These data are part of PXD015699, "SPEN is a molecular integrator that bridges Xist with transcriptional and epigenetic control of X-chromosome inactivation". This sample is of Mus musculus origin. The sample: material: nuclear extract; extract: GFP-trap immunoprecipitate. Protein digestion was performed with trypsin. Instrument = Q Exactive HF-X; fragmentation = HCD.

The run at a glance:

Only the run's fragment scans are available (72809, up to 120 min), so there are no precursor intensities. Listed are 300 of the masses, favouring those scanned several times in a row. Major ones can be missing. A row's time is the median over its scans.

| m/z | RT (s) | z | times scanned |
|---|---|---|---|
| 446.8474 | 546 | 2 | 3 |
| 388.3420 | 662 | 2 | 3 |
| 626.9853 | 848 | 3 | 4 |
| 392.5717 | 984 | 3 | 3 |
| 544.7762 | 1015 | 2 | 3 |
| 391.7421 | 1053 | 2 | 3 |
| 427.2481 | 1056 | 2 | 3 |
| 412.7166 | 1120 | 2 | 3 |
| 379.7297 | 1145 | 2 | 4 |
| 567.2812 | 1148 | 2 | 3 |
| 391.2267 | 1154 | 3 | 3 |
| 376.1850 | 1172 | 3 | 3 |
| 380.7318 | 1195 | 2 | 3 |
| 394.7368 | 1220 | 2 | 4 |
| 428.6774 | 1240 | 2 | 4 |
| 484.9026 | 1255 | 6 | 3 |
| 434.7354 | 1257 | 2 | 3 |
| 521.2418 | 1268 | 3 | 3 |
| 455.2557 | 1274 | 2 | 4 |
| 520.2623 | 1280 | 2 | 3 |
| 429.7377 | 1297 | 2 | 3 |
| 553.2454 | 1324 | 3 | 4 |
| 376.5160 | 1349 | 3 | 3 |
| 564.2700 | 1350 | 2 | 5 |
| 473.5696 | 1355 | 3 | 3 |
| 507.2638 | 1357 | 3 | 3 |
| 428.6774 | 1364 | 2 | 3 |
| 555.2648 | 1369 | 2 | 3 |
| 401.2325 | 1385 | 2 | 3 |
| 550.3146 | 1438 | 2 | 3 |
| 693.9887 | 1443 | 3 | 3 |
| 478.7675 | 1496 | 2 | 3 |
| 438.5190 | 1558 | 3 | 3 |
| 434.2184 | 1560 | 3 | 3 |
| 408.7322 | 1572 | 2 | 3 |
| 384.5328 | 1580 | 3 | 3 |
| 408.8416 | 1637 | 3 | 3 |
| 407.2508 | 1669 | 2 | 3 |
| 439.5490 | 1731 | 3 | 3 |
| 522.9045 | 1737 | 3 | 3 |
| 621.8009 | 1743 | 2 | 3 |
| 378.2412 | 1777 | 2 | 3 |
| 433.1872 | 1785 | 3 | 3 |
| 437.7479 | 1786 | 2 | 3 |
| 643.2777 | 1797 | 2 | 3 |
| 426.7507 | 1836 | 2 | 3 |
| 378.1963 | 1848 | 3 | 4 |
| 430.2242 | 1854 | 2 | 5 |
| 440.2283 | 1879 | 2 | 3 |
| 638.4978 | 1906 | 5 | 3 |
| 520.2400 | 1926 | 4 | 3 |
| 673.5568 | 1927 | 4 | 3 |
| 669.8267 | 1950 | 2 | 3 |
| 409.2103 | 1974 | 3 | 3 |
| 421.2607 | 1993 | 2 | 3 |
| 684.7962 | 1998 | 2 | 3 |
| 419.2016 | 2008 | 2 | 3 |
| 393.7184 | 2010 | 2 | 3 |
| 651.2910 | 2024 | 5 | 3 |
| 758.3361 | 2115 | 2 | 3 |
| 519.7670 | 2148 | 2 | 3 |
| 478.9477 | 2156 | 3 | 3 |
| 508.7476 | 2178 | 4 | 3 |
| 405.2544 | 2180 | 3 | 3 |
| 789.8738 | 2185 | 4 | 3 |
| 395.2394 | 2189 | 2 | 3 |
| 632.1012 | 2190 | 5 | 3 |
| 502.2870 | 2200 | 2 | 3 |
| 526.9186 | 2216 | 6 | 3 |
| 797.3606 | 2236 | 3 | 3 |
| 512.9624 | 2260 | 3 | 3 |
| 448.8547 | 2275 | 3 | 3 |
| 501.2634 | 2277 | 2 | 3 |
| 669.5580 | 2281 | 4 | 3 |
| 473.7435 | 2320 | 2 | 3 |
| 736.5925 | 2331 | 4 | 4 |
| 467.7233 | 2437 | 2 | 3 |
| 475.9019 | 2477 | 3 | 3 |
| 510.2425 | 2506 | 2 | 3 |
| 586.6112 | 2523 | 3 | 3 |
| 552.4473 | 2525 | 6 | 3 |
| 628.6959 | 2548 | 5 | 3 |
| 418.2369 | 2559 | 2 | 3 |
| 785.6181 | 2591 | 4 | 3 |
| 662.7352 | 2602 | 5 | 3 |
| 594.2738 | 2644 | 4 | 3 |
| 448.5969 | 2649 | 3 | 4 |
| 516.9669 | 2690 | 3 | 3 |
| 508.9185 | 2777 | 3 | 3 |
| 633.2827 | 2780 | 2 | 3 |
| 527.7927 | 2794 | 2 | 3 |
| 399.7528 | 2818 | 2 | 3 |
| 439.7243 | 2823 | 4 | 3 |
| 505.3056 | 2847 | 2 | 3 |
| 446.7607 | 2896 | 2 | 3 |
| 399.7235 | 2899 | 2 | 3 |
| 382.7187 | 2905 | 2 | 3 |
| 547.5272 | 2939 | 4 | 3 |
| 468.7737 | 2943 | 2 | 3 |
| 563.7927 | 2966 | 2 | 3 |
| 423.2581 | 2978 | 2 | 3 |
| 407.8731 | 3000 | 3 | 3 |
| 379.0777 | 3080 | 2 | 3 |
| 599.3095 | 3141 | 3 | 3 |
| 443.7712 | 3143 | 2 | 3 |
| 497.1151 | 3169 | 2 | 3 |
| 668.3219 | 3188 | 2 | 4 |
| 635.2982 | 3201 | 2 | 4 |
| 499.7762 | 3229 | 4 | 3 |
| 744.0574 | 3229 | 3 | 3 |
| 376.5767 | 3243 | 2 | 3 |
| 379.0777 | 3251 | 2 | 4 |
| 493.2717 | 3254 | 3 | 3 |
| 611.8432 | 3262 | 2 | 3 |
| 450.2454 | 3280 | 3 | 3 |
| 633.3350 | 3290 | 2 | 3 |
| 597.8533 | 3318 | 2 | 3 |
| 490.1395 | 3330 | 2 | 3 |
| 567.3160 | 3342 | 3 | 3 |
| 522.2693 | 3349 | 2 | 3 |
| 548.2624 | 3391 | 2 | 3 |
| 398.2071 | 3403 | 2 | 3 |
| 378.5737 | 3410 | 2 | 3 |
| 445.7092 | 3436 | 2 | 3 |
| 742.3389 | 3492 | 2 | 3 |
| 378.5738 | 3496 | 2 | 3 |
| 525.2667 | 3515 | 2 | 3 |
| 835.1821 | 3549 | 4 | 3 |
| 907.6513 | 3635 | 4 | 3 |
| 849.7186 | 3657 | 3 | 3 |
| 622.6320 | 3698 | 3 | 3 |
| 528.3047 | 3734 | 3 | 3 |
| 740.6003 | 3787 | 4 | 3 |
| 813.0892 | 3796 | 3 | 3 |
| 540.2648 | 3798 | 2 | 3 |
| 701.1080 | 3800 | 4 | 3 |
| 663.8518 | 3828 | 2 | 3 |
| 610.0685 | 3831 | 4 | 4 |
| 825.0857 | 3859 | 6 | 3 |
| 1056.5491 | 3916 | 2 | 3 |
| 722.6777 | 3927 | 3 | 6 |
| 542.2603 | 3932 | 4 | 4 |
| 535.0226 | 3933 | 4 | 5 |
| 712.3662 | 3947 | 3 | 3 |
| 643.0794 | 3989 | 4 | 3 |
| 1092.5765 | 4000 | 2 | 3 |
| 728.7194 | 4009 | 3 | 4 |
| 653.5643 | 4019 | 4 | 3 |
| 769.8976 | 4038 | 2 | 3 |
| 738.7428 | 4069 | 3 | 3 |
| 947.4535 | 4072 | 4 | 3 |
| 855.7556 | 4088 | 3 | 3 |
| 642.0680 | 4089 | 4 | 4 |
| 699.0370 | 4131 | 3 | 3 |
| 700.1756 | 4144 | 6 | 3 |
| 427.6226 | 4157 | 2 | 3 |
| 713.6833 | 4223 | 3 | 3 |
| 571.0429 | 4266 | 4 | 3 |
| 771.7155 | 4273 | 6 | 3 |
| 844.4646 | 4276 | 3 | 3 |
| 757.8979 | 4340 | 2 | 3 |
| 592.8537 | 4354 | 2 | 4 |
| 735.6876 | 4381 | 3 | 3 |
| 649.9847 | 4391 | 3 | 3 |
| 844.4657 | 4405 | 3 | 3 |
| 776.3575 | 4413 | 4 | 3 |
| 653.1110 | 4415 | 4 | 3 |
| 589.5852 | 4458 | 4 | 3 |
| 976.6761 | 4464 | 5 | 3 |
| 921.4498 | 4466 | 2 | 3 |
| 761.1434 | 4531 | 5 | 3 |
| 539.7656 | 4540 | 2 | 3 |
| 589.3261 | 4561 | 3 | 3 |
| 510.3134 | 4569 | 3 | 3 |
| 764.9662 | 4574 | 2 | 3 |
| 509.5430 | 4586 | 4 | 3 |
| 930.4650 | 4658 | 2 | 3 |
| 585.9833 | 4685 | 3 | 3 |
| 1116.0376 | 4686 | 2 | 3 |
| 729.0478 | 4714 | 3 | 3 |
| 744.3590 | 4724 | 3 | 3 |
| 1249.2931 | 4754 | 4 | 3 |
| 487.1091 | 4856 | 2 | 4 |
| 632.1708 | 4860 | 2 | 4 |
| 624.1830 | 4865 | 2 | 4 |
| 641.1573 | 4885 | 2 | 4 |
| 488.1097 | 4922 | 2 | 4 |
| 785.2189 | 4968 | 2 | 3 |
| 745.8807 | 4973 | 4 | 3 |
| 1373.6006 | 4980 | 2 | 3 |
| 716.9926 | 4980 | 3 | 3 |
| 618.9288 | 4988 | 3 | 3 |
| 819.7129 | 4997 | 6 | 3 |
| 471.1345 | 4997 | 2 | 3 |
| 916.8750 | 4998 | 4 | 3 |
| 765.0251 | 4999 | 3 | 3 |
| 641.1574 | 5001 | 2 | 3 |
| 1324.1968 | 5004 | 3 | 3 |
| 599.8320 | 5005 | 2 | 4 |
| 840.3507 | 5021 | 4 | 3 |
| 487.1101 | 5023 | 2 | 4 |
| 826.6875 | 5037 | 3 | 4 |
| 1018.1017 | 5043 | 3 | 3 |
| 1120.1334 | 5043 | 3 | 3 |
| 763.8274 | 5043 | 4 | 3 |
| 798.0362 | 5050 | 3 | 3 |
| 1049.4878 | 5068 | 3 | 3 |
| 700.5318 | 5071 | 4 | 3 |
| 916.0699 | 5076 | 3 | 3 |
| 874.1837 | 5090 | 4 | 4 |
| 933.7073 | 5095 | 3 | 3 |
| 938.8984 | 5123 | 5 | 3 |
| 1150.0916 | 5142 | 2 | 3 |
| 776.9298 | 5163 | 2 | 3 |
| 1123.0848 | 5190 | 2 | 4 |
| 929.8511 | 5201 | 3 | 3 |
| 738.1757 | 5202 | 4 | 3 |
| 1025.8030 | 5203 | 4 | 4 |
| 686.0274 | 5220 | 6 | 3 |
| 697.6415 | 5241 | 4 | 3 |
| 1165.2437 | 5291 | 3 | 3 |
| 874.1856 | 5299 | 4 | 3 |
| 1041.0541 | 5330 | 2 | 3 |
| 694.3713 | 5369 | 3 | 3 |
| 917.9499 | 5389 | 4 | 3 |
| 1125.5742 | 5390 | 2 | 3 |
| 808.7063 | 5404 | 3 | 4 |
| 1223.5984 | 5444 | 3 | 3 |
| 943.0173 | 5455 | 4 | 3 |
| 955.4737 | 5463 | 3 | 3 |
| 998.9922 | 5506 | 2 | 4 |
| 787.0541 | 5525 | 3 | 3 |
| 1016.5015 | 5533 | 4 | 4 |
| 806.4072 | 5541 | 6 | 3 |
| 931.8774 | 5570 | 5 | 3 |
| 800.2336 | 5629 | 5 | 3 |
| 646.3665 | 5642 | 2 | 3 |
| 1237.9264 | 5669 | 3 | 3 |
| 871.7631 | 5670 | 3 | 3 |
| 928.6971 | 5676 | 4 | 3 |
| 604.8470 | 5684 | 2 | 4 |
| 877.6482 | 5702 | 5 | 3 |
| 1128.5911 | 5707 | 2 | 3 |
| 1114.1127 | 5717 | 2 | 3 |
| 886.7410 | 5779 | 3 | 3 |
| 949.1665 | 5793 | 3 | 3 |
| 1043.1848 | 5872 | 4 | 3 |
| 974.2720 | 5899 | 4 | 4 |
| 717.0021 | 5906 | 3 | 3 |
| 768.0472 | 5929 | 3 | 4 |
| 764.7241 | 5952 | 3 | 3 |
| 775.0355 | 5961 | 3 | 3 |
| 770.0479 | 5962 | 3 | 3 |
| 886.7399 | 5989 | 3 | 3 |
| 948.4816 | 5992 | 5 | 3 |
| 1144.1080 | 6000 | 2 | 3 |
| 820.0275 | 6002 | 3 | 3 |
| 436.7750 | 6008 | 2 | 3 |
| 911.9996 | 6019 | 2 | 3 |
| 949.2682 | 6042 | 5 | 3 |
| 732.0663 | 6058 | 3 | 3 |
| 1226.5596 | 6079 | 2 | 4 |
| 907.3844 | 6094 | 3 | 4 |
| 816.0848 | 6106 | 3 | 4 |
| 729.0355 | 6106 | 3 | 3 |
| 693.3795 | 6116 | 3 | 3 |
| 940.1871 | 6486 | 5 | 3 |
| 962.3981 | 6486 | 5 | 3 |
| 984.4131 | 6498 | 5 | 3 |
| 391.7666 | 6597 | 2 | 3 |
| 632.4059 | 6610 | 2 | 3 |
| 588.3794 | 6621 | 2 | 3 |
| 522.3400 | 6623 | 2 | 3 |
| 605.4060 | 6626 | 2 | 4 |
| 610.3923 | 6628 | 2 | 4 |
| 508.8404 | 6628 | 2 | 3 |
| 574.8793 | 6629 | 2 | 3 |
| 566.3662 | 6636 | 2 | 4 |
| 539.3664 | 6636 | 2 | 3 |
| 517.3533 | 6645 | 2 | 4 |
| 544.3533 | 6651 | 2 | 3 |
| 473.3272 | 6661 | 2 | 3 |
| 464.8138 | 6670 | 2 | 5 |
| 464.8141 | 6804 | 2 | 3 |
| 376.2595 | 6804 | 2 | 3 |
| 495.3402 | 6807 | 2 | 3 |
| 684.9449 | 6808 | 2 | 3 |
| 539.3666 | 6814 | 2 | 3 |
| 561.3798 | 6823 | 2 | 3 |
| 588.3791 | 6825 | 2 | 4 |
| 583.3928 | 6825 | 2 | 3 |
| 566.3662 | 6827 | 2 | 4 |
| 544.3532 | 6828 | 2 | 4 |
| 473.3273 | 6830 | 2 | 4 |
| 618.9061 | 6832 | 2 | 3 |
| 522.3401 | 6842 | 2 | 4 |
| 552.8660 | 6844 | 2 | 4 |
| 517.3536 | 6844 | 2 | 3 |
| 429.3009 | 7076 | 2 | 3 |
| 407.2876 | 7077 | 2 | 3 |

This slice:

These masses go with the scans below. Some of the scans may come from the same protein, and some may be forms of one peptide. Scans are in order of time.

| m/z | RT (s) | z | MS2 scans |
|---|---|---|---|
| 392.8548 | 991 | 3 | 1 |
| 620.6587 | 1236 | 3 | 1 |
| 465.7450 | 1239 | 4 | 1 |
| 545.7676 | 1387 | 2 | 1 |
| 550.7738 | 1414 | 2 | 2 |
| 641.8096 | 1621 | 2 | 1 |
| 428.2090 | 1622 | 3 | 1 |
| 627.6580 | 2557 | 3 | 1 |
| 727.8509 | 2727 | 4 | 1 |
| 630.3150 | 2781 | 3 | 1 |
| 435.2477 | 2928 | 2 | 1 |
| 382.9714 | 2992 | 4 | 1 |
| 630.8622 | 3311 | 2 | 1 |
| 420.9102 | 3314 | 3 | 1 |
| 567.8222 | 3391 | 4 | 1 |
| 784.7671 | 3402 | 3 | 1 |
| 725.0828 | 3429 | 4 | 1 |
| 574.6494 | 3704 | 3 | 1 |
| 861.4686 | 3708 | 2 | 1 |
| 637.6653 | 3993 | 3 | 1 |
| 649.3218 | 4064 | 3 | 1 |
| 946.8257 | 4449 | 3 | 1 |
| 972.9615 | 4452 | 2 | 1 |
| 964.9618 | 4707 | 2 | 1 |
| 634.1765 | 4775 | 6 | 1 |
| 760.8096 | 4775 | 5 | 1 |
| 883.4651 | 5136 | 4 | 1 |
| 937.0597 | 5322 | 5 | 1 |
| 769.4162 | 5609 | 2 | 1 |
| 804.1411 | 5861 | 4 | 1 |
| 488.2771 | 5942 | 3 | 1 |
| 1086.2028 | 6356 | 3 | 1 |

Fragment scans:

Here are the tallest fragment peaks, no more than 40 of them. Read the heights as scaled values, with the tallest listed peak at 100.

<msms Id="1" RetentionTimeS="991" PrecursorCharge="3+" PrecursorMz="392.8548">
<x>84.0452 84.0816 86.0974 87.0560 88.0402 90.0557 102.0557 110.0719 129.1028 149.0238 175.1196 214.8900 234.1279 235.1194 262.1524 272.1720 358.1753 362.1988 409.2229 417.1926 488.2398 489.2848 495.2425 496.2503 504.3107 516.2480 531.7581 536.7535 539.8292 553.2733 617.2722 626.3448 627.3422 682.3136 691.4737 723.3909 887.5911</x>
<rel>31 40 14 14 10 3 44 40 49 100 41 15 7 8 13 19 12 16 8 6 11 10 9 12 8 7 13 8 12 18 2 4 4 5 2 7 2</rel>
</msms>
Matches:
1. NSRHEGSFSR (prob. 99%)
Protein: Mediator of RNA polymerase II transcription subunit 26 (Med26, Q7TN02)
Annotation:
  175.1196 y1
  262.1524 y2
  409.2229 y3
  496.2503 y4
  553.2733 y5
  682.3136 y6
  488.2398 y8^2
  531.7581 y9^2
  495.2425 b4
  87.0560 a1
  84.0452 E-H2O immonium
  102.0557 E immonium
  110.0719 H immonium

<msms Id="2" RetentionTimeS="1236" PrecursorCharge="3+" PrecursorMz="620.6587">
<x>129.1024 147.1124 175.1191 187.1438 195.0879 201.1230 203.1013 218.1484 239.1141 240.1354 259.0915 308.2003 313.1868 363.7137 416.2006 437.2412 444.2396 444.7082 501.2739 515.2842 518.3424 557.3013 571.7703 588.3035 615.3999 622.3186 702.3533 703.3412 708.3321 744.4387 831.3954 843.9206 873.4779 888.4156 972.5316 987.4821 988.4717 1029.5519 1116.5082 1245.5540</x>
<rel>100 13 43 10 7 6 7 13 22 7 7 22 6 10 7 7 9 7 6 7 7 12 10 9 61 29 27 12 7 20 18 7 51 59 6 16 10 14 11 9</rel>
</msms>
Matches:
1. RGISSSNEGVEEPSKKR (prob. 99%)
Protein: CDKN2A-interacting protein (Cdkn2aip, Q8BI72)
Annotation:
  175.1191 y1
  518.3424 y4
  615.3999 y5
  308.2003 y5^2
  744.4387 y6
  873.4779 y7
  437.2412 y7^2
  972.5316 y8
  1029.5519 y9
  515.2842 y9^2
  501.2739 b5
  588.3035 b6
  702.3533 b7
  831.3954 b8
  416.2006 b8^2
  888.4156 b9
  444.7082 b9^2
  987.4821 b10
  1116.5082 b11
  1245.5540 b12
  363.7137 y6-H2O^2
  843.9206 y16-NH3^2
  201.1230 int IS
  259.0915 int EE
  313.1868 int PSK

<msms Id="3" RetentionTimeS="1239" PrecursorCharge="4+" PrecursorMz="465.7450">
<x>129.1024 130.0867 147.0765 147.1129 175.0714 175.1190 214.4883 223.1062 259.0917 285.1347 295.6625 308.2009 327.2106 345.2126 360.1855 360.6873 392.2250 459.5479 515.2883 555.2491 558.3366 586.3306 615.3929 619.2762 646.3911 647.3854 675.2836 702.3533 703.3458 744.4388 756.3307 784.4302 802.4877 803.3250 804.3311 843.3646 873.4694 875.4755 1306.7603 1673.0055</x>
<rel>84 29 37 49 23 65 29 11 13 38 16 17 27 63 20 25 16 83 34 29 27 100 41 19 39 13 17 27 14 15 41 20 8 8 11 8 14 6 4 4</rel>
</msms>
The same neutral mass as scan 2, at another charge and at about the same time. Shared peaks include scan 2's b7, y1, y5, y5^2, y6 and y9^2.
Matches:
1. RGISSSNEGVEEPSKKR (prob. 90%)
Protein: CDKN2A-interacting protein (Cdkn2aip, Q8BI72)
Annotation:
  175.1190 y1
  615.3929 y5
  308.2009 y5^2
  744.4388 y6
  515.2883 y9^2
  327.2106 b3
  702.3533 b7

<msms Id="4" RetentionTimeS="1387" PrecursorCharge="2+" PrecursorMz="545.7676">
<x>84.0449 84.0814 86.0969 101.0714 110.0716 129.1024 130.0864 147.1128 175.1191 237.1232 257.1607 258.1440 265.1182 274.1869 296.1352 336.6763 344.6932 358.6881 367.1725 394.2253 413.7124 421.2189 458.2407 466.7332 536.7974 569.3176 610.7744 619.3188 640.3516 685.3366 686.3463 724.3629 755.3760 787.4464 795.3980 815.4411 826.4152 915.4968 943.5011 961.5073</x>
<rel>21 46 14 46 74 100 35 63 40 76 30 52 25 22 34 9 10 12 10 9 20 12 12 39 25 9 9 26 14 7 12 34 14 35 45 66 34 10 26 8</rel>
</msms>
Matches:
1. SAHAGTYEVR (prob. 99%)
Protein: Translocon-associated protein subunit delta (Ssr4, Q62186)
Annotation:
  175.1191 y1
  274.1869 y2
  724.3629 y6
  795.3980 y7
  466.7332 y8^2
  296.1352 b3
  367.1725 b4
  257.1607 y2-NH3
  84.0449 E-H2O immonium
  110.0716 H immonium

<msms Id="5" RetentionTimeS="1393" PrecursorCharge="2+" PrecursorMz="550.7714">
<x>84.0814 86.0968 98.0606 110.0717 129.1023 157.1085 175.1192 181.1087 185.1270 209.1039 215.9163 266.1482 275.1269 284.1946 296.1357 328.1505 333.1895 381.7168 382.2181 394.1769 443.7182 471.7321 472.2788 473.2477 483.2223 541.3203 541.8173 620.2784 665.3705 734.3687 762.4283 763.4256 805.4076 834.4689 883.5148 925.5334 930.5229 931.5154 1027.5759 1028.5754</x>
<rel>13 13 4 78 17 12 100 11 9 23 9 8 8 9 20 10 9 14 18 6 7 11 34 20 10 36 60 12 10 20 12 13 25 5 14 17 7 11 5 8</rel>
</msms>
Compared with scan 4, the neutral mass is about 10.01 Da heavier. The peaks in common include that scan's b3. Moved by the same mass, divided by the ion's charge: that scan's y1 to 185.1270, y2 to 284.1946, y6 to 734.3687, y7 to 805.4076, y8^2 to 471.7321.
Matches:
1. SAHAGTYEVR(+10) (prob. 99%)
Protein: Translocon-associated protein subunit delta (Ssr4, Q62186)
Annotation:
  185.1270 y1
  284.1946 y2
  734.3687 y6
  805.4076 y7
  471.7321 y8^2
  296.1357 b3
  110.0717 H immonium

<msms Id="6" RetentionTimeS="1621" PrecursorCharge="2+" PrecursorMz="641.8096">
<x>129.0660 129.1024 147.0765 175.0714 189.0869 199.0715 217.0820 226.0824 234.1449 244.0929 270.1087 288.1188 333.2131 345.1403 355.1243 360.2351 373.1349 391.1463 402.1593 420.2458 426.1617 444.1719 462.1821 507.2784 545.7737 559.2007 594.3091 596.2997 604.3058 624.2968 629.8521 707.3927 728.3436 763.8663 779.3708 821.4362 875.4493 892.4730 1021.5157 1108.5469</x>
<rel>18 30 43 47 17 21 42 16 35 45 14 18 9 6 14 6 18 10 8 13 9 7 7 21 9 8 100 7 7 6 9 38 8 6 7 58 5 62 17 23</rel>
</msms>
Matches:
1. SSSEANISSSVSK (prob. 99%)
Protein: CDKN2A-interacting protein (Cdkn2aip, Q8BI72)
Annotation:
  234.1449 y2
  333.2131 y3
  420.2458 y4
  507.2784 y5
  594.3091 y6
  707.3927 y7
  821.4362 y8
  892.4730 y9
  1021.5157 y10
  1108.5469 y11
  175.0714 b2
  391.1463 b4
  462.1821 b5
  129.1024 y1-H2O
  875.4493 y9-NH3
  545.7737 y11-H2O^2
  244.0929 b3-H2O
  373.1349 b4-H2O
  444.1719 b5-H2O
  559.2007 b6-NH3
  147.0765 a2
  189.0869 int SE-CO
  199.0715 int SE-H2O
  217.0820 int SE
  270.1087 int SEA-H2O
  288.1188 int SEA
  402.1593 int SEAN

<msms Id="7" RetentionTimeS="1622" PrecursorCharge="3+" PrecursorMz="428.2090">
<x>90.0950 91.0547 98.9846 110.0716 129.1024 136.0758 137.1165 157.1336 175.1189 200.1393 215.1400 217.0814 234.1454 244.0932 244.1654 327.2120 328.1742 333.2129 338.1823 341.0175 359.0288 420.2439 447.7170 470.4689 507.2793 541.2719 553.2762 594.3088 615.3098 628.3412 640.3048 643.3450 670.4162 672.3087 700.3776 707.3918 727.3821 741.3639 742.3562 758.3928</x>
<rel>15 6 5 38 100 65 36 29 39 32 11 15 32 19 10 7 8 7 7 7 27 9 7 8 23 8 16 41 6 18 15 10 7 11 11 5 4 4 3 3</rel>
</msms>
The same neutral mass as scan 6, at another charge and at about the same time. Recurring here: that scan's y2, y3, y4, y5, y6 and y7.
Matches:
1. SSSEANISSSVSK (prob. 99%)
Protein: CDKN2A-interacting protein (Cdkn2aip, Q8BI72)
Annotation:
  234.1454 y2
  333.2129 y3
  420.2439 y4
  507.2793 y5
  594.3088 y6
  707.3918 y7
  129.1024 y1-H2O
  244.0932 b3-H2O

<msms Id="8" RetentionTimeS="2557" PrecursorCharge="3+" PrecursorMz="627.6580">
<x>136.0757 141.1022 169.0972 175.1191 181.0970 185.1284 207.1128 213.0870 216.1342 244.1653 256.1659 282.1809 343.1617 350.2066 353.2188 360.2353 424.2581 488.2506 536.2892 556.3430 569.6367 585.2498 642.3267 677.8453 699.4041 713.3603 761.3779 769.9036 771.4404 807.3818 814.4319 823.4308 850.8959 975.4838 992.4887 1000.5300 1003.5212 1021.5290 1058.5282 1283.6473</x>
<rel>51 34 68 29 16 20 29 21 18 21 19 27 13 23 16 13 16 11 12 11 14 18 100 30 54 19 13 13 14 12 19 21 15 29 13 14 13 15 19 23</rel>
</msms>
Matches:
1. SSPALAAPDASVDPKETPK (prob. 99%)
Protein: AT-rich interactive domain-containing protein 1B (Arid1b, E9Q4N7)
Annotation:
  244.1653 y2
  699.4041 y6
  350.2066 y6^2
  814.4319 y7
  1000.5300 y9
  536.2892 y10^2
  1283.6473 y12
  642.3267 y12^2
  677.8453 y13^2
  713.3603 y14^2
  769.9036 y15^2
  569.6367 y17^3
  343.1617 b4
  256.1659 int ALA
  282.1809 int PAL
  353.2188 int PALA
  424.2581 int PALAA
  585.2498 int PDASVD

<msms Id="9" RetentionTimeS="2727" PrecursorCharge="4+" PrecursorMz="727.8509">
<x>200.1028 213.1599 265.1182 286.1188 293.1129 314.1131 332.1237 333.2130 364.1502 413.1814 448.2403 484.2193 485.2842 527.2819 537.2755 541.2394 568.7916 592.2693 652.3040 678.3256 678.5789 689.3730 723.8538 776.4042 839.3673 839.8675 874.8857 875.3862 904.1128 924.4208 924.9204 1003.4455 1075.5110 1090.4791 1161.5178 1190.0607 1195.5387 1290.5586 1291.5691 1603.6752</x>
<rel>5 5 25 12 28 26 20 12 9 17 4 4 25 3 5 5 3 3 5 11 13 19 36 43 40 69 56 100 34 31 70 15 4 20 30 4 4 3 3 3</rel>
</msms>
Matches: not identified

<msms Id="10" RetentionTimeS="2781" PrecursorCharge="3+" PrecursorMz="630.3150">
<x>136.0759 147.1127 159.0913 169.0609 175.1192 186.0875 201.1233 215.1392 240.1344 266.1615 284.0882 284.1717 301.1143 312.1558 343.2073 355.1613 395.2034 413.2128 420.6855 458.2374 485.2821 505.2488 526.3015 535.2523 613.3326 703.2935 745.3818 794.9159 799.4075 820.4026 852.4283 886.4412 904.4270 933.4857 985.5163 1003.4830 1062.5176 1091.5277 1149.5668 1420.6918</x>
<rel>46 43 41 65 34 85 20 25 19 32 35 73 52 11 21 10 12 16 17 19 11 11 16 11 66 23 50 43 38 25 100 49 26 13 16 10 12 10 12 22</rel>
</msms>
Matches:
1. GQDVGRYQVSWSLEHK (prob. 99%)
Protein: Translocon-associated protein subunit delta (Ssr4, Q62186)
Annotation:
  147.1127 y1
  284.1717 y2
  413.2128 y3
  526.3015 y4
  613.3326 y5
  799.4075 y6
  886.4412 y7
  985.5163 y8
  745.3818 y12^2
  794.9159 y13^2
  852.4283 y14^2
  186.0875 b2
  301.1143 b3
  904.4270 b8
  266.1615 y2-H2O
  395.2034 y3-H2O
  169.0609 b2-NH3
  284.0882 b3-NH3
  201.1233 int SL
  505.2488 int GRYQ
  136.0759 Y immonium
  159.0913 W immonium

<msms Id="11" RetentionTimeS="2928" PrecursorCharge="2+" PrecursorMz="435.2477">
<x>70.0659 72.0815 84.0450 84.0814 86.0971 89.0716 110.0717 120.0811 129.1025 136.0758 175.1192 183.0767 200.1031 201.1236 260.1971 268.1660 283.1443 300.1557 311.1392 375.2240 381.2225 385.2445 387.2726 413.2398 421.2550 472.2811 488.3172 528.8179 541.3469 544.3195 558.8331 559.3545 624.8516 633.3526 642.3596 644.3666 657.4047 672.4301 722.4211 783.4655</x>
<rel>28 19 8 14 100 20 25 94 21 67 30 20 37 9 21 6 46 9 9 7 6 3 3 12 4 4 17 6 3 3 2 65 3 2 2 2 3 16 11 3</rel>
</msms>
Matches:
1. FYATLVR (prob. 99%)
Protein: AT-rich interactive domain-containing protein 1B (Arid1b, E9Q4N7)
Annotation:
  175.1192 y1
  387.2726 y3
  488.3172 y4
  559.3545 y5
  722.4211 y6
  311.1392 b2
  541.3469 y5-H2O
  283.1443 a2
  385.2445 int ATLV
  72.0815 V immonium
  86.0971 L/I immonium
  120.0811 F immonium
  136.0758 Y immonium

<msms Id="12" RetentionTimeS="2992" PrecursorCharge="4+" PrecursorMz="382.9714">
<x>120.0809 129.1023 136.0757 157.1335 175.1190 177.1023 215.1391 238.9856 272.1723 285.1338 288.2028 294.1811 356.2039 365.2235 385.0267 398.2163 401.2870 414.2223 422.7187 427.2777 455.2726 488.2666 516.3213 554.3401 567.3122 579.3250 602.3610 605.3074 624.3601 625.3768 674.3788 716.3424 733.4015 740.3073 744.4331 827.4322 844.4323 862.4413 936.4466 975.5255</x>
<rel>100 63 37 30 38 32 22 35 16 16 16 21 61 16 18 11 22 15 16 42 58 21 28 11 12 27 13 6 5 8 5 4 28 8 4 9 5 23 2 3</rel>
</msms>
Matches:
1. RAAGVVLEMIREGK (prob. 90%)
Protein: RuvB-like 2 (Ruvbl2, Q9WTM5)
Annotation:
  602.3610 y5
  733.4015 y6
  862.4413 y7
  975.5255 y8
  488.2666 y8^2
  356.2039 b4
  455.2726 b5
  554.3401 b6
  129.1023 y1-H2O
  844.4323 y7-H2O
  422.7187 y7-H2O^2
  427.2777 a5

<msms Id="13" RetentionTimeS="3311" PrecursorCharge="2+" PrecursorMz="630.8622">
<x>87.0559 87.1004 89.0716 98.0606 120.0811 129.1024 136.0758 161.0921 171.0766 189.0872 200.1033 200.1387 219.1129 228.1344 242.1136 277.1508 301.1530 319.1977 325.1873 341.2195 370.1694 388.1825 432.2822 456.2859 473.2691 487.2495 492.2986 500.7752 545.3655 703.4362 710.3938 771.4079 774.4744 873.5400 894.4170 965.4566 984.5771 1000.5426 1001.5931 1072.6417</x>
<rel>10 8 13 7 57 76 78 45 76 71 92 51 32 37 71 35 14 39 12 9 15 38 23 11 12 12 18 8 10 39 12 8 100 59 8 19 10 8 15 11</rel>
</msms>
Matches:
1. STAQVAASLLATK (prob. 99%)
Protein: CDKN2A-interacting protein (Cdkn2aip, Q8BI72)
Annotation:
  319.1977 y3
  432.2822 y4
  545.3655 y5
  703.4362 y7
  774.4744 y8
  873.5400 y9
  1001.5931 y10
  1072.6417 y11
  189.0872 b2
  388.1825 b4
  487.2495 b5
  129.1024 y1-H2O
  984.5771 y10-NH3
  492.2986 y10-H2O^2
  171.0766 b2-H2O
  242.1136 b3-H2O
  370.1694 b4-H2O
  161.0921 a2
  200.1033 int AQ
  200.1387 int QV-CO
  228.1344 int QV
  301.1530 int TAQ

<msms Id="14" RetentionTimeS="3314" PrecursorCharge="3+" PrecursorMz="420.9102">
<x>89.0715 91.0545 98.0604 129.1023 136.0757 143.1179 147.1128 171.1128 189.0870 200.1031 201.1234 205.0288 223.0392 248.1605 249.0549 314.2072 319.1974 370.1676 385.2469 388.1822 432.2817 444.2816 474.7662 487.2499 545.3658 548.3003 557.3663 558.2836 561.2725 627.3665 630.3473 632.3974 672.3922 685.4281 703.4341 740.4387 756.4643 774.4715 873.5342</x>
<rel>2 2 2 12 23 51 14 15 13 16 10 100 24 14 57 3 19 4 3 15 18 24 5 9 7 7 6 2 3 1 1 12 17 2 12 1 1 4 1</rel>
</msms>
The same neutral mass as scan 13, in a different charge state and at about the same time. The peaks in common include scan 13's b4, b5, y3, y4, y5, y7, y8 and y9.
Matches:
1. STAQVAASLLATK (prob. 99%)
Protein: CDKN2A-interacting protein (Cdkn2aip, Q8BI72)
Annotation:
  147.1128 y1
  248.1605 y2
  319.1974 y3
  432.2817 y4
  545.3658 y5
  632.3974 y6
  703.4341 y7
  774.4715 y8
  873.5342 y9
  189.0870 b2
  388.1822 b4
  487.2499 b5
  558.2836 b6
  129.1023 y1-H2O
  685.4281 y7-H2O
  756.4643 y8-H2O
  370.1676 b4-H2O
  314.2072 int SLL
  385.2469 int ASLL

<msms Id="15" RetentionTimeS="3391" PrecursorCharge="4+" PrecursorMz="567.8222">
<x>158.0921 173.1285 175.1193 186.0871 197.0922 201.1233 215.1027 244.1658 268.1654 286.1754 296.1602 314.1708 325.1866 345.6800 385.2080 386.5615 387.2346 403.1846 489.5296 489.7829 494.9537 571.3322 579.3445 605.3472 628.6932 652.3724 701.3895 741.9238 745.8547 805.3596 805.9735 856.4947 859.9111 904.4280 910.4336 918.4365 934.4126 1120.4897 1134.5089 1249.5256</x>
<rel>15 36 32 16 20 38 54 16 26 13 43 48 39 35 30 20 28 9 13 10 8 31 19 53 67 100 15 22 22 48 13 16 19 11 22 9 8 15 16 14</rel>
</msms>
Matches:
1. (ac)-ATVAATTKVPEIRDVTRIER (prob. 90%)
Protein: RuvB-like 2 (Ruvbl2, Q9WTM5)
Annotation:
  175.1193 y1
  387.2346 y6^2
  579.3445 y9^2
  386.5615 y9^3
  741.9238 y12^2
  494.9537 y12^3
  805.9735 y13^2
  856.4947 y14^2
  571.3322 y14^3
  628.6932 y16^3
  652.3724 y17^3
  489.5296 y17^4
  215.1027 b2
  314.1708 b3
  385.2080 b4
  158.0921 y1-NH3
  197.0922 b2-H2O
  296.1602 b3-H2O
  286.1754 a3
  173.1285 int TV-CO
  201.1233 int TV
  489.7829 y17^4 M+1

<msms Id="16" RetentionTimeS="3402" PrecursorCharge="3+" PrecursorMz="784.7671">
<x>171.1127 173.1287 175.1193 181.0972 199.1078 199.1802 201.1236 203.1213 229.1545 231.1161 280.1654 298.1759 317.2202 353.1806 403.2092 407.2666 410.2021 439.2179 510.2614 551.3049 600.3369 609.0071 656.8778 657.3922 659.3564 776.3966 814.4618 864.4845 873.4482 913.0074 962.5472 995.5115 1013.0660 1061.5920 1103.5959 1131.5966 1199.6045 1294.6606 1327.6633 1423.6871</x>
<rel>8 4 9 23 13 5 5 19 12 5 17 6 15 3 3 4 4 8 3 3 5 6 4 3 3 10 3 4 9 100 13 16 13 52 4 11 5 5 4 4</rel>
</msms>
Matches:
1. VMPTVPTSQVTGPPPQPPPIRR (prob. 90%)
Protein: AT-rich interactive domain-containing protein 1B (Arid1b, E9Q4N7)
Annotation:
  175.1193 y1
  656.8778 y12^2
  864.4845 y16^2
  913.0074 y17^2
  962.5472 y18^2
  1013.0660 y19^2
  1061.5920 y20^2
  231.1161 b2
  203.1213 a2
  171.1127 int PT-CO
  173.1287 int TV-CO
  181.0972 int PT-H2O
  199.1078 int PT
  201.1236 int TV
  280.1654 int PTV-H2O
  298.1759 int PTV
  353.1806 int TGPP

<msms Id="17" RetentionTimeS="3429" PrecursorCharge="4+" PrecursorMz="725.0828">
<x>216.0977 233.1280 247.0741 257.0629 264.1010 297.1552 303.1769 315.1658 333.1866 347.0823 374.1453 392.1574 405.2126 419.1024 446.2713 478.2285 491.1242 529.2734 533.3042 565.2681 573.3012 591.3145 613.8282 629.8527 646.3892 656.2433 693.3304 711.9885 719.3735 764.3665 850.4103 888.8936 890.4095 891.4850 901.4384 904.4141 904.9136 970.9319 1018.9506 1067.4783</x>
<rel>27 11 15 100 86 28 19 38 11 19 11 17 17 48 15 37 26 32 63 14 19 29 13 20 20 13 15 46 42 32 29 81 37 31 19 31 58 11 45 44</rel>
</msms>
Matches:
1. QGPGGPAQAPPYPGMNRTDDMMVPEQR (prob. 90%)
Protein: AT-rich interactive domain-containing protein 1B (Arid1b, E9Q4N7)
Annotation:
  303.1769 y2
  529.2734 y4
  888.8936 y15^2
  1018.9506 y17^2
  1067.4783 y18^2
  711.9885 y18^3
  565.2681 b7
  693.3304 b8
  764.3665 b9
  297.1552 int PAQ

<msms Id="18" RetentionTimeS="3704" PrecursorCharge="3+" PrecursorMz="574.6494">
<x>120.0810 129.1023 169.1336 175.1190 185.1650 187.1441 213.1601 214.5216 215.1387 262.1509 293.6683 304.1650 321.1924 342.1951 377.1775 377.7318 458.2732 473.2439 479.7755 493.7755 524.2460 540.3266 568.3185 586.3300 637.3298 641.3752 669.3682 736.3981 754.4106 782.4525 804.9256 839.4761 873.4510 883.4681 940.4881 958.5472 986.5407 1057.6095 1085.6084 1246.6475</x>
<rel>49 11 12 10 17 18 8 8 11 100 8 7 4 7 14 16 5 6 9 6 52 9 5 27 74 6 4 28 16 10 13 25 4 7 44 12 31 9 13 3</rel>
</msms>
Matches:
1. LTSRQPVGFVIFDSR (prob. 99%)
Protein: RNA-binding protein with multiple splicing 2 (Rbpms2, Q8VC52)
Annotation:
  175.1190 y1
  262.1509 y2
  377.1775 y3
  524.2460 y4
  637.3298 y5
  736.3981 y6
  883.4681 y7
  940.4881 y8
  754.4106 y13^2
  804.9256 y14^2
  215.1387 b2
  458.2732 b4
  586.3300 b5
  293.6683 b5^2
  342.1951 b6^2
  782.4525 b7
  839.4761 b8
  986.5407 b9
  493.7755 b9^2
  1085.6084 b10
  1246.6475 y11-H2O
  568.3185 b5-H2O
  187.1441 a2
  958.5472 a9
  1057.6095 a10
  185.1650 int VI-CO
  213.1601 int VI
  304.1650 int VGF
  473.2439 int TSRQ
  120.0810 F immonium

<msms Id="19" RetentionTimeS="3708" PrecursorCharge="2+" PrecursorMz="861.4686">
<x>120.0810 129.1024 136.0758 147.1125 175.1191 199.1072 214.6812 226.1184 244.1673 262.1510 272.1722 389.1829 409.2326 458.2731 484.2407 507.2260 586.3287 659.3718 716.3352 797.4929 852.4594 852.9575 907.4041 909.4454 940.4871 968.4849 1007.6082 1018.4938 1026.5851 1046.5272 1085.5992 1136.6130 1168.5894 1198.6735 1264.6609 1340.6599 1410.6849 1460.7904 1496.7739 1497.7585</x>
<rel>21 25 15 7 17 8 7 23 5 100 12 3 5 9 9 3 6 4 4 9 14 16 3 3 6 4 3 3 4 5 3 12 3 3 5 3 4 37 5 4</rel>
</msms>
The same neutral mass as scan 18, in a different charge state and at about the same time. Shared peaks include that scan's b4, b5, b10, y1, y2 and y8.
Matches:
1. LTSRQPVGFVIFDSR (prob. 99%)
Protein: RNA-binding protein with multiple splicing 2 (Rbpms2, Q8VC52)
Annotation:
  175.1191 y1
  262.1510 y2
  940.4871 y8
  1136.6130 y10
  1264.6609 y11
  458.2731 b4
  586.3287 b5
  1085.5992 b10
  1198.6735 b11
  1460.7904 b13
  507.2260 y4-NH3
  852.4594 p-H2O^2
  852.9575 p-NH3^2
  226.1184 int QP
  120.0810 F immonium

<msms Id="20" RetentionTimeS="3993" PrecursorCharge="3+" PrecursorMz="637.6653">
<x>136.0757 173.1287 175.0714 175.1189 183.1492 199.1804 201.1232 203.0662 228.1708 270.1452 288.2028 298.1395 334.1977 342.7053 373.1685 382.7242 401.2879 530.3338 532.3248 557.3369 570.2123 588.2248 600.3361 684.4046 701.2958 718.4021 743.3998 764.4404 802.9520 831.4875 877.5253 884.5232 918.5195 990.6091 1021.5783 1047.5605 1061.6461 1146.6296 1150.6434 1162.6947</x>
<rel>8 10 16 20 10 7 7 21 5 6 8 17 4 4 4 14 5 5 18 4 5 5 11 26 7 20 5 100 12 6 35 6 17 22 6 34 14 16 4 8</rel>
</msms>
Matches:
1. DSLGSDSSTAIIPHELIR (prob. 99%)
Protein: Suppressor of fused homolog (Sufu, Q9Z0P7)
Annotation:
  175.1189 y1
  288.2028 y2
  401.2879 y3
  530.3338 y4
  334.1977 y5^2
  764.4404 y6
  382.7242 y6^2
  877.5253 y7
  990.6091 y8
  1061.6461 y9
  1162.6947 y10
  203.0662 b2
  373.1685 b4
  298.1395 b3-H2O
  175.0714 a2
  173.1287 int SL-CO
  201.1232 int SL
Apparently also in the isolation window: KVESLWPIFR, charge 2, m/z 637.87; its peaks: b2 228.1708, y4 532.3248, y5 718.4021, y6 831.4875, y7 918.5195, y8 1047.5605, y9 1146.6296

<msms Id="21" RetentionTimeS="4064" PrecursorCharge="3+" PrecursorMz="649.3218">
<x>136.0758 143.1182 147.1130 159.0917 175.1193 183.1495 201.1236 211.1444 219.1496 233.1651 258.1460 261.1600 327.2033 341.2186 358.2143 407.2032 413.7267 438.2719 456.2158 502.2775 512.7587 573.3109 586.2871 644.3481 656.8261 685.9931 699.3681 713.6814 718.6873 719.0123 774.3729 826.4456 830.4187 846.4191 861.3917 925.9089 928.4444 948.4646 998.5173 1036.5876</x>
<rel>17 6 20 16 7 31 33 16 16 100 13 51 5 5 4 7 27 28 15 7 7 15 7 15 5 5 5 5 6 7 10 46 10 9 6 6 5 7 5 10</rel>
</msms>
Matches:
1. DLGAQYAAASPAWAAAQQR (prob. 90%)
Protein: AT-rich interactive domain-containing protein 1B (Arid1b, E9Q4N7)
Annotation:
  175.1193 y1
  502.2775 y4
  573.3109 y5
  644.3481 y6
  998.5173 y9
  407.2032 y7-NH3^2
  201.1236 a2
  258.1460 a3
  136.0758 Y immonium
  159.0917 W immonium
Apparently also in the isolation window: LFPLPGYAPPPK, charge 2, m/z 648.87; its peaks: y1 147.1130, b2 261.1600, y3 341.2186, b3 358.2143, y4 438.2719, y8 826.4456, y10 1036.5876

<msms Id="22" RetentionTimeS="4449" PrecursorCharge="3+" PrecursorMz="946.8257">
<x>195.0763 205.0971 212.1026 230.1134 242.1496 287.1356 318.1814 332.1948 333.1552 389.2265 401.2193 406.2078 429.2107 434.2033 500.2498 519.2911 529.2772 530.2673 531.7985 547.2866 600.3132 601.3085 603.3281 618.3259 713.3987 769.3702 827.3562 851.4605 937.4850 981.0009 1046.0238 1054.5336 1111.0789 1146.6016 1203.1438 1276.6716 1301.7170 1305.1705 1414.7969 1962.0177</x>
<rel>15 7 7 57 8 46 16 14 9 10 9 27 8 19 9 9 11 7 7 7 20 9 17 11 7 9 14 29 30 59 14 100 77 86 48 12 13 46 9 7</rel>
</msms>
Matches:
1. TQGFLALFSGDTGEIKSEVREQINAK (prob. 90%)
Protein: RuvB-like 2 (Ruvbl2, Q9WTM5)
Annotation:
  332.1948 y3
  1301.7170 y11
  1414.7969 y12
  851.4605 y15^2
  937.4850 y17^2
  981.0009 y18^2
  1054.5336 y19^2
  1111.0789 y20^2
  1146.6016 y21^2
  1203.1438 y22^2
  1276.6716 y23^2
  1305.1705 y24^2
  230.1134 b2
  287.1356 b3
  434.2033 b4
  547.2866 b5
  618.3259 b6
  1046.0238 y19-NH3^2
  212.1026 b2-H2O
  529.2772 b5-H2O
  530.2673 b5-NH3
  600.3132 b6-H2O
  713.3987 b7-H2O
  406.2078 a4
  519.2911 a5
  205.0971 int GF
  242.1496 int QI
  318.1814 int GFL
  333.1552 int QGF

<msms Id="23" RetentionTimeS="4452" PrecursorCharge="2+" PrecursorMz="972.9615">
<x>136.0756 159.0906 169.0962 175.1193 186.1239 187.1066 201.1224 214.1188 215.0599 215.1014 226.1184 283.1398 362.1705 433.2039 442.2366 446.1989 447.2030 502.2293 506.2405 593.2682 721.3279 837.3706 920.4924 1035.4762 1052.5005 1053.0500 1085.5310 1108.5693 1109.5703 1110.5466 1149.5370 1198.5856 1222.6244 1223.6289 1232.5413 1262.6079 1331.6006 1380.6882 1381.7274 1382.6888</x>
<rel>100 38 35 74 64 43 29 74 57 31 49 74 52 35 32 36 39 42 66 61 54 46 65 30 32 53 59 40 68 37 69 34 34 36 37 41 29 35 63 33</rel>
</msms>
Matches:
1. DVFASYLNSNIQSPSM(ox)R (prob. 99%)
Protein: Zinc finger CCHC domain-containing protein 8 (Zcchc8, Q9CYA6)
Annotation:
  175.1193 y1
  506.2405 y4
  593.2682 y5
  721.3279 y6
  1035.4762 y9
  1149.5370 y10
  1262.6079 y11
  215.1014 b2
  362.1705 b3
  433.2039 b4
  442.2366 y4-CH4SO
  1085.5310 y10-CH4SO
  502.2293 b5-H2O
  187.1066 a2
  136.0756 Y immonium

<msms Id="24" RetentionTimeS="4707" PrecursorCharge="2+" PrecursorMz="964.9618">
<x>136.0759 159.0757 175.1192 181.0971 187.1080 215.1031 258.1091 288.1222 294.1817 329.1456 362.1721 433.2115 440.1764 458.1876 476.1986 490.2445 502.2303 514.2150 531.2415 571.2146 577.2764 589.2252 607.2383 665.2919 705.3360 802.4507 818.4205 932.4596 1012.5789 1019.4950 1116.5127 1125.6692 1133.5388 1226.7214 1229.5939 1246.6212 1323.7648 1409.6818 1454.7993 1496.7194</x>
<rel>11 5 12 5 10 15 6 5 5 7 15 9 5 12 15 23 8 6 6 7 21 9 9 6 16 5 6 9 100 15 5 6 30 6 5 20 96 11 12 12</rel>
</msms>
Compared with scan 23, this peptide measures about 16.00 Da lighter. Recurring here: that scan's b2, b3, b4 and y1. Moved by the same mass: that scan's y4 to 490.2445, y5 to 577.2764, y6 to 705.3360, y9 to 1019.4950, y10 to 1133.5388.
Matches:
1. DVFASYLNSNIQSPSMR (prob. 99%)
Protein: Zinc finger CCHC domain-containing protein 8 (Zcchc8, Q9CYA6)
Annotation:
  175.1192 y1
  490.2445 y4
  577.2764 y5
  705.3360 y6
  818.4205 y7
  932.4596 y8
  1019.4950 y9
  1133.5388 y10
  1246.6212 y11
  1409.6818 y12
  1496.7194 y13
  215.1031 b2
  362.1721 b3
  433.2115 b4
  1116.5127 y10-NH3
  1229.5939 y11-NH3
  502.2303 b5-H2O
  665.2919 b6-H2O
  187.1080 a2
  159.0757 int AS
  136.0759 Y immonium
Apparently also in the isolation window: TSSAEMPTIPLGSAVEAIR, charge 2, m/z 965.50; its peaks: b5 476.1986, b6 607.2383, y10 1012.5789, y11 1125.6692, y13 1323.7648, y14 1454.7993

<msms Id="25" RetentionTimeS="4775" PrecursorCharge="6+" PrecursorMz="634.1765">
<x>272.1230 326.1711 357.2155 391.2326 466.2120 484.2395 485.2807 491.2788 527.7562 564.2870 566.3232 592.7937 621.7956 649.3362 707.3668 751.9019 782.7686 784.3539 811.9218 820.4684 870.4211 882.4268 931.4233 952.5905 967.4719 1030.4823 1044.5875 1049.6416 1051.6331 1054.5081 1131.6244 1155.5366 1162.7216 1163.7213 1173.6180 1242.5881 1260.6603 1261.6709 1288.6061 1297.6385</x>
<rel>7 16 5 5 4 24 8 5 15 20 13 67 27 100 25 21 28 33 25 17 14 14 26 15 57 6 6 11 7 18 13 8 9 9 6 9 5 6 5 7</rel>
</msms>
Matches:
1. IRGTSYQSPHGIPIDLLDRLLIVSTSPYSEKDTK (prob. 90%)
Protein: RuvB-like 2 (Ruvbl2, Q9WTM5)
Annotation:
  491.2788 y4
  707.3668 y6
  870.4211 y7
  967.4719 y8
  484.2395 y8^2
  1054.5081 y9
  527.7562 y9^2
  1242.5881 y11
  621.7956 y11^2
  564.2870 b10^2
  592.7937 b11^2
  649.3362 b12^2
  811.9218 b15^2
  782.7686 b21^3
  820.4684 b22^3
  326.1711 int PID

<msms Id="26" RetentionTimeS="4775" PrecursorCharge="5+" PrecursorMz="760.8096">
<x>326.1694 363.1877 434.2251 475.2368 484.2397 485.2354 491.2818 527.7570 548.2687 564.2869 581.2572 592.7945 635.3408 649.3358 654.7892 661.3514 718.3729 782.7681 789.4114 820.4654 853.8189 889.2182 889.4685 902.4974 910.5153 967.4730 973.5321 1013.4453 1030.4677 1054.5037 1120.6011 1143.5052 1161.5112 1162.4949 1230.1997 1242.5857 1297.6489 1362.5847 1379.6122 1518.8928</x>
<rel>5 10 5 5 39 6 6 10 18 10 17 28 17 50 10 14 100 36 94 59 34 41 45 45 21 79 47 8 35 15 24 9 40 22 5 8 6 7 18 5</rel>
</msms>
The same neutral mass as scan 25, in a different charge state and at about the same time. The peaks in common include scan 25's b21^3, b22^3, y4, y8, y8^2, y9, y9^2 and y11.
Matches:
1. IRGTSYQSPHGIPIDLLDRLLIVSTSPYSEKDTK (prob. 90%)
Protein: RuvB-like 2 (Ruvbl2, Q9WTM5)
Annotation:
  363.1877 y3
  491.2818 y4
  967.4730 y8
  484.2397 y8^2
  1054.5037 y9
  527.7570 y9^2
  1242.5857 y11
  564.2869 b10^2
  592.7945 b11^2
  649.3358 b12^2
  782.7681 b21^3
  1230.1997 b22^2
  820.4654 b22^3
  475.2368 y8-H2O^2
  326.1694 int PID
Apparently also in the isolation window: IQSSLEEENMFAIAGINASEK, charge 3, m/z 761.04; its peaks: y4 434.2251, y5 548.2687, y6 661.3514, y7 718.3729, y8 789.4114, y9 902.4974, y10 973.5321, b9 1030.4677, y11 1120.6011, b10 1161.5112, b12 1379.6122

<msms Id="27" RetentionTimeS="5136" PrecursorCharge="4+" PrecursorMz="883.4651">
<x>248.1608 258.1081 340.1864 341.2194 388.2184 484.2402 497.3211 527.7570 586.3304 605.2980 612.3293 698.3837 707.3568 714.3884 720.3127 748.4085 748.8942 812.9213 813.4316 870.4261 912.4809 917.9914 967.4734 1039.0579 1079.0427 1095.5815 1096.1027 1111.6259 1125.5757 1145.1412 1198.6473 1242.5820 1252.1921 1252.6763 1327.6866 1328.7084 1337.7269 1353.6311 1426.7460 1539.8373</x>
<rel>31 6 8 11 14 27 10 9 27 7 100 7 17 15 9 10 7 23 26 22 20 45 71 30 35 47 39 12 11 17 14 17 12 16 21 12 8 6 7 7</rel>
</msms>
Relative to scan 26, this peptide measures about 269.18 Da lighter. Recurring here: that scan's y8, y8^2, y9^2 and y11.
Matches:
1. GTSYQSPHGIPIDLLDRLLIVSTSPYSEKDTK (prob. 90%)
Protein: RuvB-like 2 (Ruvbl2, Q9WTM5)
Annotation:
  248.1608 y2
  707.3568 y6
  870.4261 y7
  967.4734 y8
  484.2402 y8^2
  527.7570 y9^2
  1242.5820 y11
  1252.1921 y22^2
  1353.6311 b13
  1039.0579 b19^2
  1145.1412 b21^2

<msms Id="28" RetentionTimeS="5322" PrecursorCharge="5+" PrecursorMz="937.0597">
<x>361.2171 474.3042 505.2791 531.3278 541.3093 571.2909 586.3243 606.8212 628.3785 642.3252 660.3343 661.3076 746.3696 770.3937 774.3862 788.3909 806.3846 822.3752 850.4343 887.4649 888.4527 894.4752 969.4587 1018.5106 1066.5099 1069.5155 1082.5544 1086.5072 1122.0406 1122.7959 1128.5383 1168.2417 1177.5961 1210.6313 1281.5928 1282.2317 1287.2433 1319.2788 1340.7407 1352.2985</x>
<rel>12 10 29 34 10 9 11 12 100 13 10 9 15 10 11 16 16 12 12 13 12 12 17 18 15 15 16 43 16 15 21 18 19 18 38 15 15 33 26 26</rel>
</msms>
Matches: none found

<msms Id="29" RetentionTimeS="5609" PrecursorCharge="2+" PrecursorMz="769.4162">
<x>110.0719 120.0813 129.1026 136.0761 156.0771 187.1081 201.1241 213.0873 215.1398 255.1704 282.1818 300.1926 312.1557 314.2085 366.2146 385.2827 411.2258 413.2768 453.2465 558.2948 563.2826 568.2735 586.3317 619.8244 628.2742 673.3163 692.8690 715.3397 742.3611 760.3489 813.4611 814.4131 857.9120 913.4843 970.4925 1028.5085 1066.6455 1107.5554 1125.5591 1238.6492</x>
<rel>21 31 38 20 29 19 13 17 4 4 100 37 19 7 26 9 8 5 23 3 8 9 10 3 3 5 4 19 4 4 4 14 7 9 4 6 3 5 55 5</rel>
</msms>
Matches:
1. VSILPDVVFDSPLH (prob. 99%)
Protein: Suppressor of fused homolog (Sufu, Q9Z0P7)
Annotation:
  156.0771 y1
  366.2146 y3
  453.2465 y4
  568.2735 y5
  715.3397 y6
  814.4131 y7
  913.4843 y8
  1028.5085 y9
  1125.5591 y10
  563.2826 y10^2
  1238.6492 y11
  619.8244 y11^2
  187.1081 b2
  300.1926 b3
  413.2768 b4
  1107.5554 y10-H2O
  282.1818 b3-H2O
  385.2827 a4
  201.1241 int SI
  213.0873 int PD
  312.1557 int PDV
  314.2085 int SIL
  411.2258 int PDVV
  558.2948 int PDVVF
  673.3163 int PDVVFD
  110.0719 H immonium
  120.0813 F immonium

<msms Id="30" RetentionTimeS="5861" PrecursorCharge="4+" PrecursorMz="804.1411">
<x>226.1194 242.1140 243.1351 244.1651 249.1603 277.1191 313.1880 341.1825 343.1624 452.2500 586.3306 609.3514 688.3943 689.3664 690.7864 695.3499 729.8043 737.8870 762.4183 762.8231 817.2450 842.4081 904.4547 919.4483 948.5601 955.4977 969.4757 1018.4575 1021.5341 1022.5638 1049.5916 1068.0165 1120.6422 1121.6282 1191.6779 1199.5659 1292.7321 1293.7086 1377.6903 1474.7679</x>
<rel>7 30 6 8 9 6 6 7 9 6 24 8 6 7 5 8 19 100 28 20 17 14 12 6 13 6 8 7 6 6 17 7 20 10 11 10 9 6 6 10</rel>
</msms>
Matches:
1. (ac)-AAGVDFGDLELFEAFDPPEESTPKPVHTR (prob. 90%)
Protein: Zinc finger CCHC domain-containing protein 8 (Zcchc8, Q9CYA6)
Annotation:
  609.3514 y5
  1022.5638 y9
  1377.6903 y12
  689.3664 y12^2
  1474.7679 y13
  737.8870 y13^2
  904.4547 y16^2
  695.3499 y18^3
  242.1140 b3
  341.1825 b4
  313.1880 a4
  343.1624 int AGVD

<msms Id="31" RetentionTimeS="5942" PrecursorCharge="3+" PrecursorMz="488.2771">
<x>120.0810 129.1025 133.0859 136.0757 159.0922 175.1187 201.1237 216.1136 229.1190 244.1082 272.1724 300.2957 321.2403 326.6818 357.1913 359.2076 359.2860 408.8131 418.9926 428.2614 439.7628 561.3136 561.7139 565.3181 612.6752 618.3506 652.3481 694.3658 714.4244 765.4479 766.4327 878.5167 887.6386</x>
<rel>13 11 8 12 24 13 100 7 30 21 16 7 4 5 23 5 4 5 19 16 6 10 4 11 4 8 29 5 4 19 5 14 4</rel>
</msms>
Matches:
1. DLLGWLLSHGVPR (prob. 99%)
Protein: RIKEN cDNA 2410002F23 gene (2410002F23Rik, Q3TE80)
Annotation:
  175.1187 y1
  272.1724 y2
  428.2614 y4
  565.3181 y5
  652.3481 y6
  326.6818 y6^2
  765.4479 y7
  878.5167 y8
  439.7628 y8^2
  561.3136 y10^2
  229.1190 b2
  201.1237 a2
  216.1136 int GW-CO
  244.1082 int GW
  357.1913 int LGW
  159.0922 W immonium

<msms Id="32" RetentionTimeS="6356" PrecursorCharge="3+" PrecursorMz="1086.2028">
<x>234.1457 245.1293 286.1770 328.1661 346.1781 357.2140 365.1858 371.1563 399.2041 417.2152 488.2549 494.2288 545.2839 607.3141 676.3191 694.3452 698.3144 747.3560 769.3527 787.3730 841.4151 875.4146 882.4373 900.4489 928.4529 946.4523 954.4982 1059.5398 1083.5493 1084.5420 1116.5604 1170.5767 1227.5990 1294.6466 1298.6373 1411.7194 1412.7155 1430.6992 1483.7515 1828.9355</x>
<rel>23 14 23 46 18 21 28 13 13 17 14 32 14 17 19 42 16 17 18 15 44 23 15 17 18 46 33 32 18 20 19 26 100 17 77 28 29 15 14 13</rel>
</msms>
Matches:
1. TAIAMGMAQALGPDTPFTAIAGSEIFSLEMSK (prob. 99%)
Protein: RuvB-like 2 (Ruvbl2, Q9WTM5)
Annotation:
  234.1457 y2
  365.1858 y3
  494.2288 y4
  607.3141 y5
  694.3452 y6
  841.4151 y7
  954.4982 y8
  1083.5493 y9
  1170.5767 y10
  1227.5990 y11
  1298.6373 y12
  1411.7194 y13
  286.1770 b3
  357.2140 b4
  488.2549 b5
  676.3191 b7
  747.3560 b8
  875.4146 b9
  946.4523 b10
  1059.5398 b11
  1116.5604 b12
  245.1293 int PF
  328.1661 int TPF-H2O
  346.1781 int TPF
  371.1563 int GPDT
  417.2152 int PFTA
  1412.7155 y13 M+1

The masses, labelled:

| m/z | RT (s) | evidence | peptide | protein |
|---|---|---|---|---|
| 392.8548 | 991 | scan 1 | NSRHEGSFSR | Med26 |
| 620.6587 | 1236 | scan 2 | RGISSSNEGVEEPSKKR | Cdkn2aip |
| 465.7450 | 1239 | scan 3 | RGISSSNEGVEEPSKKR | Cdkn2aip |
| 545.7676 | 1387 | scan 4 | SAHAGTYEVR | Ssr4 |
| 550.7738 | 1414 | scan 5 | SAHAGTYEVR(+10) | Ssr4 |
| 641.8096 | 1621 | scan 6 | SSSEANISSSVSK | Cdkn2aip |
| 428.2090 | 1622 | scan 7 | SSSEANISSSVSK | Cdkn2aip |
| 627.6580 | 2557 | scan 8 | SSPALAAPDASVDPKETPK | Arid1b |
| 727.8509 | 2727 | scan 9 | unassigned | - |
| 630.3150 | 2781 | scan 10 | GQDVGRYQVSWSLEHK | Ssr4 |
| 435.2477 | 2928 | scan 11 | FYATLVR | Arid1b |
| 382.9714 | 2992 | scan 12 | RAAGVVLEMIREGK | Ruvbl2 |
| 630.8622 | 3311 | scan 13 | STAQVAASLLATK | Cdkn2aip |
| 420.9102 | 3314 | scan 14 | STAQVAASLLATK | Cdkn2aip |
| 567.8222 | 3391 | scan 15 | (ac)-ATVAATTKVPEIRDVTRIER | Ruvbl2 |
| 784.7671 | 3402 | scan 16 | VMPTVPTSQVTGPPPQPPPIRR | Arid1b |
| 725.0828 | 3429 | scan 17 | QGPGGPAQAPPYPGMNRTDDMMVPEQR | Arid1b |
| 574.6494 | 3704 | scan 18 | LTSRQPVGFVIFDSR | Rbpms2 |
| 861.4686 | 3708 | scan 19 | LTSRQPVGFVIFDSR | Rbpms2 |
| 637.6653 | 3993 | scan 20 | DSLGSDSSTAIIPHELIR | Sufu |
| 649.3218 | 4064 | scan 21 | DLGAQYAAASPAWAAAQQR | Arid1b |
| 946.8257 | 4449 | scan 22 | TQGFLALFSGDTGEIKSEVREQINAK | Ruvbl2 |
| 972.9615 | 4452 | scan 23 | DVFASYLNSNIQSPSM(ox)R | Zcchc8 |
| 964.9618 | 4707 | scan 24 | DVFASYLNSNIQSPSMR | Zcchc8 |
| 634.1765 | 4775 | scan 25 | IRGTSYQSPHGIPIDLLDRLLIVSTSPYSEKDTK | Ruvbl2 |
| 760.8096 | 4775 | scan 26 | IRGTSYQSPHGIPIDLLDRLLIVSTSPYSEKDTK | Ruvbl2 |
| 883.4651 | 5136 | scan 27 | GTSYQSPHGIPIDLLDRLLIVSTSPYSEKDTK | Ruvbl2 |
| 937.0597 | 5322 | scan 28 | unassigned | - |
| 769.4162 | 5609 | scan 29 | VSILPDVVFDSPLH | Sufu |
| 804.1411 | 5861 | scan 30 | (ac)-AAGVDFGDLELFEAFDPPEESTPKPVHTR | Zcchc8 |
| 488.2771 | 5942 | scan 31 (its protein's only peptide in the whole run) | DLLGWLLSHGVPR | RIKEN cDNA 2410002F23 gene (Q3TE80) (rests on one peptide) |
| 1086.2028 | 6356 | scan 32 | TAIAMGMAQALGPDTPFTAIAGSEIFSLEMSK | Ruvbl2 |

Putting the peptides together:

- Scans 2, 3, 6, 7, 13 and 14: 3 peptides of CDKN2A-interacting protein (Cdkn2aip, Q8BI72). These scans cover residues 121-137, 317-329 and 355-367 of its 563 residues.
- Scans 4, 5 and 10: 2 peptides of Translocon-associated protein subunit delta (Ssr4, Q62186). These scans cover residues 79-104 of its 172 residues.
- Scans 8, 11, 16, 17 and 21: 5 peptides of AT-rich interactive domain-containing protein 1B (Arid1b, E9Q4N7). These scans cover residues 552-570, 1536-1562, 1640-1661, 1818-1836 and 2168-2174 of its 2306 residues.
- Scans 12, 15, 22, 25, 26, 27 and 32: 6 peptides of RuvB-like 2 (Ruvbl2, Q9WTM5). These scans cover residues 2-21, 54-67, 84-115, 254-279 and 335-368 of its 463 residues.
- Scans 20 and 29: 2 peptides of Suppressor of fused homolog (Sufu, Q9Z0P7). These scans cover residues 345-362 and 471-484 of its 484 residues.
- Scans 23, 24 and 30: 2 peptides of Zinc finger CCHC domain-containing protein 8 (Zcchc8, Q9CYA6). These scans cover residues 2-30 and 399-415 of its 709 residues.